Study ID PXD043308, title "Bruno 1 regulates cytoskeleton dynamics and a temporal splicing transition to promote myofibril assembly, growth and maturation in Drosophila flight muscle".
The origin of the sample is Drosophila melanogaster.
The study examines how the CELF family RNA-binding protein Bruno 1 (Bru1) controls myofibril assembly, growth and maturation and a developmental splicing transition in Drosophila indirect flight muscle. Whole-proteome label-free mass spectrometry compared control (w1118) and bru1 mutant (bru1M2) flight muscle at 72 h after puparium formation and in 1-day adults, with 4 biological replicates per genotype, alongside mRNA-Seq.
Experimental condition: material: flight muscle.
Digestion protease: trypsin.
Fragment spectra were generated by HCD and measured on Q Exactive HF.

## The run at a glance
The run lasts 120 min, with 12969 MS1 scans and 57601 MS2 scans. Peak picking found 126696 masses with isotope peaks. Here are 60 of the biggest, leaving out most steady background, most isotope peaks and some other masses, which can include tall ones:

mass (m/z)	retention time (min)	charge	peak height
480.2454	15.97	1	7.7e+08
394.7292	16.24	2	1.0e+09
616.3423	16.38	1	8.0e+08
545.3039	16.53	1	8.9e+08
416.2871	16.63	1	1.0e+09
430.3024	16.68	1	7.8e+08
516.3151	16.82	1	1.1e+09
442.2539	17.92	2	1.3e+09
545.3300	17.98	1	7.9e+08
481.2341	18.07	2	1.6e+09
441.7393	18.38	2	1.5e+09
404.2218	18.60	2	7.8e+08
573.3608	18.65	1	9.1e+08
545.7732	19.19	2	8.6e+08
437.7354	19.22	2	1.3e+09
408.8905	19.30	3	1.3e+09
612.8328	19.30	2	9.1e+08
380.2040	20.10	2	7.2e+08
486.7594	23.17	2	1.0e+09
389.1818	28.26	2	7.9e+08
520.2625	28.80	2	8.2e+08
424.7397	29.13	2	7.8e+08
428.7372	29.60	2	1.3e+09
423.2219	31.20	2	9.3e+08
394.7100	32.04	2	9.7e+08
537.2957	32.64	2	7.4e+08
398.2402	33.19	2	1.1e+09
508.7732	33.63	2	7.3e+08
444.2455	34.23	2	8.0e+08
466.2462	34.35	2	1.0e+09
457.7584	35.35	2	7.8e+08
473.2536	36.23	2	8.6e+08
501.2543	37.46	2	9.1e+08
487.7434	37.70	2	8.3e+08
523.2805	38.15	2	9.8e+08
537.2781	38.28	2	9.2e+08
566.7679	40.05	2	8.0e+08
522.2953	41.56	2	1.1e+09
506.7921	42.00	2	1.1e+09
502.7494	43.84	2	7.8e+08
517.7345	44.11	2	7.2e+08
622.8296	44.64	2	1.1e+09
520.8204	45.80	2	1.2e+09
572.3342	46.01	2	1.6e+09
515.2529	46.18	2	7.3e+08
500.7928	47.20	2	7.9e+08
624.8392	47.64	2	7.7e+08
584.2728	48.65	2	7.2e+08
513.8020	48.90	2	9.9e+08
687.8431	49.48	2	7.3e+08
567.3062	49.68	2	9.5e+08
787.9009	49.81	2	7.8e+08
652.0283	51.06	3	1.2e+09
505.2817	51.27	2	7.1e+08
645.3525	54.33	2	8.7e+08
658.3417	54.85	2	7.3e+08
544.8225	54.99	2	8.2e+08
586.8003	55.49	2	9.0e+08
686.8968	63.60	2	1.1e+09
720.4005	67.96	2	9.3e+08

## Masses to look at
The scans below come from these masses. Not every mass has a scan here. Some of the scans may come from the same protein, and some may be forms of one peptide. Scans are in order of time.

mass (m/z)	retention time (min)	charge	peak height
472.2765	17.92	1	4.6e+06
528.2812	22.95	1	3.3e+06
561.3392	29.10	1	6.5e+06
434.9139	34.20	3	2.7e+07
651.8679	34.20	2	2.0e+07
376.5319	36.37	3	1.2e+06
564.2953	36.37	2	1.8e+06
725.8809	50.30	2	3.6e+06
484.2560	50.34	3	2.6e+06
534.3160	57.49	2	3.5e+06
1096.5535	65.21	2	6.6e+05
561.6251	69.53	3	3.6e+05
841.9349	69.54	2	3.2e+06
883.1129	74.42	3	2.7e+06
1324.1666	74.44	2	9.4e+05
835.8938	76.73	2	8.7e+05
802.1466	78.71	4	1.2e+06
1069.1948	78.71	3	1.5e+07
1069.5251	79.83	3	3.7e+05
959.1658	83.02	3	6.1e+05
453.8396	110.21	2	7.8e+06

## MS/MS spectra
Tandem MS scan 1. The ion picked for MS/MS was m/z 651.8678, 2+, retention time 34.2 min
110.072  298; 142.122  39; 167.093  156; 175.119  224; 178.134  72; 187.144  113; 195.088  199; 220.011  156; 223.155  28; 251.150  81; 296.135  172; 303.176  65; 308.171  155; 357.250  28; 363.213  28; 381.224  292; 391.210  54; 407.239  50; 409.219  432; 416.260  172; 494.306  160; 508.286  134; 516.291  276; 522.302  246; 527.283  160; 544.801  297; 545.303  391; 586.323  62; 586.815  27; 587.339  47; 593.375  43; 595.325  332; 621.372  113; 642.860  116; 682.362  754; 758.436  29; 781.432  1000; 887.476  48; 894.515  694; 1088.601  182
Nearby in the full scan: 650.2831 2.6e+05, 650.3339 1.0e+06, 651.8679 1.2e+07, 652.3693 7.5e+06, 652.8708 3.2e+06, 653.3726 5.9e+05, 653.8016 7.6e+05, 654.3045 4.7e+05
Peak assignments:
110.072 Imm-H
167.093 int. GH-CO
175.119 y(1)
187.144 a(2)
195.088 int. GH
223.155 int. HL-CO
251.150 int. HL
296.135 int. TGH
303.176 y(2)
308.171 int. GHL
381.224 a(4)
391.210 b(4)-H2O
407.239 int. GHLV
409.219 b(4)
416.260 y(3)
494.306 a(5)
516.291 y(8) 2+
522.302 b(5)
544.801 y(9) 2+
545.303 y(4)
586.323 y(10)-H2O 2+
586.815 y(10)-NH3 2+
593.375 a(6)
595.325 y(10) 2+
621.372 b(6)
642.860 parent-H2O 2+
682.362 y(5)
758.436 b(7)
781.432 y(6)
887.476 b(8)
894.515 y(7)
1088.601 y(9)
Proposed peptides: {"ITGHLVHELQR": 0.99}

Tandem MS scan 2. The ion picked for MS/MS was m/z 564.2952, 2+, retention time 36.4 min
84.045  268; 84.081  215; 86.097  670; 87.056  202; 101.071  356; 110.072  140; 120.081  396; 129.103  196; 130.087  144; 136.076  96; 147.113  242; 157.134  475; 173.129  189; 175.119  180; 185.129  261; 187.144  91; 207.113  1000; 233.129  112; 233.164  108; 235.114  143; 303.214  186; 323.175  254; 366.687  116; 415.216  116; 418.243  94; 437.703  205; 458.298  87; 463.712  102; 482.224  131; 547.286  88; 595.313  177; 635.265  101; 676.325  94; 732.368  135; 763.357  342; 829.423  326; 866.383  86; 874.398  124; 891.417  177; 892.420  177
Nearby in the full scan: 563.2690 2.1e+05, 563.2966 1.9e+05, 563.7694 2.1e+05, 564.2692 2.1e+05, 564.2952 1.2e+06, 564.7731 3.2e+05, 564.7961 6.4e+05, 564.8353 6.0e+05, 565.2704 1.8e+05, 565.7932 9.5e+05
Peak assignments:
84.081 Imm-K-NH3
86.097 Imm-L/I
87.056 Imm-N
110.072 Imm-H
129.103 y(1)-H2O
130.087 y(1)-NH3
136.076 Imm-Y
147.113 y(1)
157.134 a(2)
185.129 b(2)
366.687 y(6) 2+
415.216 y(7) 2+
482.224 y(4)
595.313 y(5)
732.368 y(6)
829.423 y(7)
Proposed peptides: {"ALNPHIGYDK": 0.99}

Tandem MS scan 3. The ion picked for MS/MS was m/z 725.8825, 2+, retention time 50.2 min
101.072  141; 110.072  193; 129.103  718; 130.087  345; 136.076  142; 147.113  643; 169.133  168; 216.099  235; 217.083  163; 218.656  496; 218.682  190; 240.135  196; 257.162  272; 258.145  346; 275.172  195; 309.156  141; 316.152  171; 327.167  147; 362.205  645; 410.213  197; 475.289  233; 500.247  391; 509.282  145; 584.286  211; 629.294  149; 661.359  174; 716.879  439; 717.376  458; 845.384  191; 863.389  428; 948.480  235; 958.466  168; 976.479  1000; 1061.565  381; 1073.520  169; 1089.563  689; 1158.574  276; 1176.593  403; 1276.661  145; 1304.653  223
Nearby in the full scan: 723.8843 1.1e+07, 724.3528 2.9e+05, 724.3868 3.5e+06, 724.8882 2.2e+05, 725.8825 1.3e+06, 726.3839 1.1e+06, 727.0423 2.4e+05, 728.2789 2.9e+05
Peak assignments:
101.072 Imm-Q
129.103 y(1)-H2O
130.087 y(1)-NH3
147.113 y(1)
216.099 int. SQ
257.162 y(2)-H2O
258.145 y(2)-NH3
275.172 y(2)
362.205 y(3)
475.289 y(4)
500.247 b(4)
629.294 b(5)
661.359 y(11) 2+
716.879 parent-H2O 2+
717.376 parent-NH3 2+
845.384 b(7)-H2O
863.389 b(7)
948.480 a(8)
958.466 b(8)-H2O
976.479 b(8)
1061.565 a(9)
1089.563 b(9)
1158.574 b(10)-H2O
1176.593 b(10)
1276.661 a(11)
1304.653 b(11)
Proposed peptides: {"ERVDEFSLLSQK": 0.99}

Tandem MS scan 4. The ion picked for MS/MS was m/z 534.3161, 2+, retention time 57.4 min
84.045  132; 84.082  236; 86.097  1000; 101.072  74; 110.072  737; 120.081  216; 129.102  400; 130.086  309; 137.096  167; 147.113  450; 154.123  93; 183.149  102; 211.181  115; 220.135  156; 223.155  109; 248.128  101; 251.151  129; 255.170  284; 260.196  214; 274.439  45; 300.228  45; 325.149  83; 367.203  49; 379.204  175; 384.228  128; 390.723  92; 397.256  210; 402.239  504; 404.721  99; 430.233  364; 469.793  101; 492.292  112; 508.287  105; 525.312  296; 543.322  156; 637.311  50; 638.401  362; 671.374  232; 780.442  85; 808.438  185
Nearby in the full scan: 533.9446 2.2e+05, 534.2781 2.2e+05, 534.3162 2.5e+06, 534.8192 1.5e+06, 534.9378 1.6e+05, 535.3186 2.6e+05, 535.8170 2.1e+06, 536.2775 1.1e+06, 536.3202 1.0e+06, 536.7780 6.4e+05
Peak assignments:
84.045 Imm-Q-NH3
84.082 Imm-K-NH3
86.097 Imm-L/I
101.072 Imm-Q
110.072 Imm-H
129.102 y(1)-H2O
130.086 y(1)-NH3
147.113 y(1)
223.155 int. HL-CO
251.151 int. HL
260.196 y(2)
397.256 y(3)
404.721 b(7) 2+
508.287 y(4)-NH3
525.312 y(4)
543.322 b(5)
671.374 b(6)
780.442 a(7)
808.438 b(7)
Proposed peptides: {"VSDLKQHLK": 0.40, "VSDKLQHLK": 0.05}
The order of two neighbouring residues is in doubt.

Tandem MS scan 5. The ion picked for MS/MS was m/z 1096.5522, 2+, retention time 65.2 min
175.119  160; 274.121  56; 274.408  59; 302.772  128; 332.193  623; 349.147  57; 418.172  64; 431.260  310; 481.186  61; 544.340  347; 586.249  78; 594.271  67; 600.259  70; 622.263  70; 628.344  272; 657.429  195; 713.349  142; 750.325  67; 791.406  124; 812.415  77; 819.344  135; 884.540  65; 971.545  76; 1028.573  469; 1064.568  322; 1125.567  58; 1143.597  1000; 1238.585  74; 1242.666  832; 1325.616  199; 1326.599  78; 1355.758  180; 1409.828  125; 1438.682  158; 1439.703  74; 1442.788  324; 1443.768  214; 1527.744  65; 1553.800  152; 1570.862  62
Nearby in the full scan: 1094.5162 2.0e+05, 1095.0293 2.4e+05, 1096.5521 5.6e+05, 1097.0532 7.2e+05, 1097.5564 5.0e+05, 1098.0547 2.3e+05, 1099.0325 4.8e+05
Peak assignments:
274.121 b(2)
332.193 y(4)
418.172 b(4)
431.260 y(5)
544.340 y(6)
594.271 a(6)
622.263 b(6)
657.429 y(7)
750.325 b(7)
819.344 b(8)-H2O
971.545 y(10)
1028.573 y(11)
1143.597 y(12)
1242.666 y(13)
1355.758 y(14)
1442.788 y(15)
1553.800 y(16)-NH3
Proposed peptides: {"LC[+57.0215]GSGFQSIVN[+0.9840]GAQDILVGGAK": 0.99}

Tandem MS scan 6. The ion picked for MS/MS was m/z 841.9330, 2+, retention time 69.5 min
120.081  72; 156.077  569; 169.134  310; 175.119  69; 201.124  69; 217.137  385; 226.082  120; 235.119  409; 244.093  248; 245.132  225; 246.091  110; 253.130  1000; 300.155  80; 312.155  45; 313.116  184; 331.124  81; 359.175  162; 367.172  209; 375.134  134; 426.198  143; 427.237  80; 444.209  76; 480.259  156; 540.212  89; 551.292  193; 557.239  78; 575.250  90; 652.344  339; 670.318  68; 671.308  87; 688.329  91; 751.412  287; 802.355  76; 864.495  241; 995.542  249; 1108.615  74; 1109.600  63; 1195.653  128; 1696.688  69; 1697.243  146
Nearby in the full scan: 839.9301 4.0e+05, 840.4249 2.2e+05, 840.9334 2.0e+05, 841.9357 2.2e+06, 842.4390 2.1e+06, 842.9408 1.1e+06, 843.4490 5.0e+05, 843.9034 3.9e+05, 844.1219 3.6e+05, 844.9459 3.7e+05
Peak assignments:
156.077 y(1)
201.124 int. SL
217.137 a(2)
226.082 int. NE-H2O
235.119 y(2)-H2O
244.093 int. NE
245.132 b(2)
246.091 int. MN
253.130 y(2)
313.116 int. NES-H2O
331.124 int. NES
359.175 b(3)
367.172 y(3)
375.134 int. MNE
444.209 int. NESL
480.259 y(4)
551.292 y(5)
557.239 b(5)-H2O
575.250 b(5)
652.344 y(6)
670.318 b(6)-H2O
671.308 b(6)-NH3
688.329 b(6)
751.412 y(7)
802.355 b(7)-NH3
864.495 y(8)
995.542 y(9)
1108.615 y(10)
1195.653 y(11)
Proposed peptides: {"IMNESLMLVTALNPH": 0.99}

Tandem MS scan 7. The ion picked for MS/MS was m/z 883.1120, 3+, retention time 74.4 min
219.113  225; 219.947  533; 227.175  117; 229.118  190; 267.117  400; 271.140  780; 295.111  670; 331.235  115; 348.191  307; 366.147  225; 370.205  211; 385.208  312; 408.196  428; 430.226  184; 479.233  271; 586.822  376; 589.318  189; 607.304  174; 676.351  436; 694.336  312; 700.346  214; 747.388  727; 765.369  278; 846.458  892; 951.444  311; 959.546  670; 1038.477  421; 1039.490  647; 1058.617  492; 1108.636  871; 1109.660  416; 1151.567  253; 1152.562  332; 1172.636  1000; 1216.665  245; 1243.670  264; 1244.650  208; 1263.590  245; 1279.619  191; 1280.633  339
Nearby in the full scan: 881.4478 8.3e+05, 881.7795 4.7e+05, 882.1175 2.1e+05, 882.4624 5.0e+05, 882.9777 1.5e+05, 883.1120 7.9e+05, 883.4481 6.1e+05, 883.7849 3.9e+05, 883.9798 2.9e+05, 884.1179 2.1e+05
Peak assignments:
271.140 b(3)
331.235 y(3)
370.205 b(4)
589.318 y(5)
676.351 y(6)
747.388 y(7)
846.458 y(8)
959.546 y(9)
1058.617 y(10)
1216.665 y(12)
Proposed peptides: {"NGVVTAGTASGIC[+57.0215]DGASAVIVASEEALK": 0.90}

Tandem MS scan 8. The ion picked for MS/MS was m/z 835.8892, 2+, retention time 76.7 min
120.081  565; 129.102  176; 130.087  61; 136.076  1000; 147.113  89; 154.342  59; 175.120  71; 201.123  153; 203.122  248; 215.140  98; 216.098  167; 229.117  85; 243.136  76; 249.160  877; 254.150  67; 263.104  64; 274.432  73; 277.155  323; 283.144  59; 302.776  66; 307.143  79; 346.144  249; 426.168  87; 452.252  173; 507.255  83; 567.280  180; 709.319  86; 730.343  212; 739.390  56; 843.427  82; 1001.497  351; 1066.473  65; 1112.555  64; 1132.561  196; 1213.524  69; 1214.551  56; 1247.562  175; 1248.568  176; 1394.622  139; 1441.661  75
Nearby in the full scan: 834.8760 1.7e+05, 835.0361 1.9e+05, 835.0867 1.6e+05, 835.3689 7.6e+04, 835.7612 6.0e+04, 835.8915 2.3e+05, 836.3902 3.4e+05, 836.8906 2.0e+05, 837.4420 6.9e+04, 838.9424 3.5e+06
Peak assignments:
120.081 Imm-F
129.102 y(1)-H2O
130.087 y(1)-NH3
136.076 Imm-Y
147.113 y(1)
201.123 y(2)-NH3
215.140 int. TL
249.160 a(2)
263.104 int. FD
277.155 b(2)
426.168 int. YFD
452.252 y(4)
567.280 y(5)
730.343 y(6)
843.427 y(7)
1001.497 y(9)
1247.562 y(11)
1248.568 y(11) iso1
1394.622 y(12)
Proposed peptides: {"LYFDMGTLYDSFAK": 0.99}

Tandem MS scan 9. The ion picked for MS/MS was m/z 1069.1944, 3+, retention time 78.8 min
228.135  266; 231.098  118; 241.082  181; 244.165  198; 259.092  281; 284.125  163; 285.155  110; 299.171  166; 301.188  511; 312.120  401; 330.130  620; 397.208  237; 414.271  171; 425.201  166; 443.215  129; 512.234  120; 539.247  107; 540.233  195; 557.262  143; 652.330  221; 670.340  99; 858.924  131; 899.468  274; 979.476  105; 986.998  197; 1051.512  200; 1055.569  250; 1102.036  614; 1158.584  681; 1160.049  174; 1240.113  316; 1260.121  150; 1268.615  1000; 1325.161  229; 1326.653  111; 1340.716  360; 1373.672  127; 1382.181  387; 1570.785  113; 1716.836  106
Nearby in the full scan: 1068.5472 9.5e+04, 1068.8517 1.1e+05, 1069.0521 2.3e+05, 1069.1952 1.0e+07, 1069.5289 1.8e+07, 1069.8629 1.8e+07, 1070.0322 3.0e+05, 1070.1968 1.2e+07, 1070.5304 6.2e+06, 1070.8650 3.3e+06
Peak assignments:
228.135 int. IN
231.098 a(2)
241.082 b(2)-H2O
244.165 y(2)
259.092 b(2)
285.155 int. NLG
299.171 int. AIN
301.188 y(3)
312.120 b(3)-H2O
330.130 b(3)
414.271 y(4)
425.201 b(4)-H2O
443.215 b(4)
539.247 b(5)-H2O
540.233 b(5)-NH3
557.262 b(5)
652.330 b(6)-H2O
670.340 b(6)
858.924 y(14) 2+
899.468 y(8)
986.998 y(16) 2+
1051.512 y(17) 2+
1055.569 y(9)
1102.036 y(18) 2+
1158.584 y(19) 2+
1240.113 y(20) 2+
1260.121 y(21)-NH3 2+
1268.615 y(21) 2+
1325.161 y(22) 2+
1340.716 y(11)
1373.672 y(23)-NH3 2+
1382.181 y(23) 2+
1716.836 y(14)
Proposed peptides: {"EEAINLGYLTEQQFNDWVRPEQMLGPK": 0.99}

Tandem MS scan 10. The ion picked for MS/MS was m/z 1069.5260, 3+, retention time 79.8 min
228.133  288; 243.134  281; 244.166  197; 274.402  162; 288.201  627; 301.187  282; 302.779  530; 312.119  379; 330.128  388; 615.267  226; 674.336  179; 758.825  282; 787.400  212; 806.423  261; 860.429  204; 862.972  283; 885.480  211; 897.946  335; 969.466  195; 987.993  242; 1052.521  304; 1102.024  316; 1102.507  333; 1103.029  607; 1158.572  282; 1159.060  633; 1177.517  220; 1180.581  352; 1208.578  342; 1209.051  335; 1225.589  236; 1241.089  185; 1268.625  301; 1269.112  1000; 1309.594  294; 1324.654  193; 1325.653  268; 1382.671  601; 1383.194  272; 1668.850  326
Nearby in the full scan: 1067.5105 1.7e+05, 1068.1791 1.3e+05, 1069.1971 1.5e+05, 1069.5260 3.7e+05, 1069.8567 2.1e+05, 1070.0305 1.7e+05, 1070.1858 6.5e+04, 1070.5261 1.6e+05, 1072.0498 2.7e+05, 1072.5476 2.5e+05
Peak assignments:
244.166 y(2)
301.187 y(3)
312.119 b(3)-H2O
330.128 b(3)
1159.060 y(19) 2+
1269.112 y(21) 2+
1325.653 y(22) 2+
1382.671 y(23) 2+
Proposed peptides: {"EEAINLGYLTEQQFN[+0.9840]DWVRPEQMLGPK": 0.25, "EEAINLGYLTEQQFNDWVRPEQ[+0.9840]MLGPK": 0.20, "EEAINLGYLTEQ[+0.9840]QFNDWVRPEQMLGPK": 0.15, "EEAINLGYLTEQQ[+0.9840]FNDWVRPEQMLGPK": 0.15}
Same sequence; the site is what is uncertain.

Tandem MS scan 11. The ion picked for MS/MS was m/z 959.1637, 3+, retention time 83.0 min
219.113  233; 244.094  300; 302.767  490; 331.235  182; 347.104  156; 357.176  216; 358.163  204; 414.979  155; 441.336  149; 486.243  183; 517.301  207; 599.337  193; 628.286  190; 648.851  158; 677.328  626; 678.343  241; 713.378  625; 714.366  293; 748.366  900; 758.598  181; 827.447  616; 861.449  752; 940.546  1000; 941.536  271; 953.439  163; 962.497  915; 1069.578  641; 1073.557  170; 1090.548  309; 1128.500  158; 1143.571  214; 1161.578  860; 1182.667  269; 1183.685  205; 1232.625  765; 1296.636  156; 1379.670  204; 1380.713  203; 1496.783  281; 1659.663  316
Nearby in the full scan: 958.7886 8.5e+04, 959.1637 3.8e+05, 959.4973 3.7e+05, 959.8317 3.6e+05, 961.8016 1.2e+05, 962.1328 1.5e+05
Peak assignments:
219.113 int. AF
244.094 int. NE
331.235 y(3)
347.104 int. C[+57.0215]AD
357.176 int. EIN
358.163 int. LED
517.301 y(5)
599.337 b(5)
648.851 b(11) 2+
677.328 y(6)
713.378 b(12) 2+
714.366 b(6)
748.366 y(7)
827.447 b(7)
861.449 y(8)
940.546 b(8)
962.497 y(9)
1069.578 b(9)
1090.548 y(10)
1143.571 y(11)-H2O
1161.578 y(11)
1182.667 b(10)
1232.625 y(12)
1496.783 b(13)
Proposed peptides: {"KLEDIDLIEINEAFAAQTLAC[+57.0215]ADALK": 0.99}

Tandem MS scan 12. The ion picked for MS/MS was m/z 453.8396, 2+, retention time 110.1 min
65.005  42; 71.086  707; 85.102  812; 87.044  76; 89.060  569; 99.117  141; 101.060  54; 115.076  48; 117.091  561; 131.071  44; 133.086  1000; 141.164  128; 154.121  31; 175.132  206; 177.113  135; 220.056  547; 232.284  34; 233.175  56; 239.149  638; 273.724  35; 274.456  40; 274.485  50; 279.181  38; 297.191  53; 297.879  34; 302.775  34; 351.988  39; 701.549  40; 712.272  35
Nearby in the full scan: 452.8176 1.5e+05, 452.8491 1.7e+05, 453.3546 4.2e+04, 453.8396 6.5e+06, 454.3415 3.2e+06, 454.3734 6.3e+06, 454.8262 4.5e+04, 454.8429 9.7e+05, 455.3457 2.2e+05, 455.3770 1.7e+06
Peak assignments: no ion series assigned
Proposed peptides: no confident match

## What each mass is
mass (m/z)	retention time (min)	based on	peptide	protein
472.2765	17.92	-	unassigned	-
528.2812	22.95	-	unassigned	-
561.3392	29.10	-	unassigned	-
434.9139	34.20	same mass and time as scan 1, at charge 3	ITGHLVHELQR	Acaa
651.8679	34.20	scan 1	ITGHLVHELQR	Acaa
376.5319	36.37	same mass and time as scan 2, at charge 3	ALNPHIGYDK	Fum1
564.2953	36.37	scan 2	ALNPHIGYDK	Fum1
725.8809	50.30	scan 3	ERVDEFSLLSQK	Acaa
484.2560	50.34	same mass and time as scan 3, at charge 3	ERVDEFSLLSQK	Acaa
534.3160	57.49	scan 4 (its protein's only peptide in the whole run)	VSDLKQHLK (only a guess)	Mrtf, if the peptide is right (rests on one peptide)
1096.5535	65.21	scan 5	LC[+57.0215]GSGFQSIVN[+0.9840]GAQDILVGGAK	Acaa
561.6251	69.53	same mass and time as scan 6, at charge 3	IMNESLMLVTALNPH	Fum1
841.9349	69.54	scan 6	IMNESLMLVTALNPH	Fum1
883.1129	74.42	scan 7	NGVVTAGTASGIC[+57.0215]DGASAVIVASEEALK	Acaa
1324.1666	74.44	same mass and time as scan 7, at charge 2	NGVVTAGTASGIC[+57.0215]DGASAVIVASEEALK	Acaa
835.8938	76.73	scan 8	LYFDMGTLYDSFAK	GstD5
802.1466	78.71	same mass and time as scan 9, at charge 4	EEAINLGYLTEQQFNDWVRPEQMLGPK	Fum1
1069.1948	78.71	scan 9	EEAINLGYLTEQQFNDWVRPEQMLGPK	Fum1
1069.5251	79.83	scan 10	EEAINLGYLTEQQFN[+0.9840]DWVRPEQMLGPK (only a guess)	Fum1, if the peptide is right
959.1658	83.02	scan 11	KLEDIDLIEINEAFAAQTLAC[+57.0215]ADALK	Acaa
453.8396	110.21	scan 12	unassigned	-

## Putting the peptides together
- Scans 1, 3, 5, 7 and 11: 5 peptides of HL08109p (Acaa, Q9VL70). These scans cover residues 93-114, 179-190, 244-271, 312-337 and 363-373 of its 398 residues.
- Scans 2, 6 and 9: 3 peptides of fumarate hydratase (Fum1, Q8SXM1). These scans cover residues 433-452 and 469-495 of its 495 residues. Scan 10 may belong here too.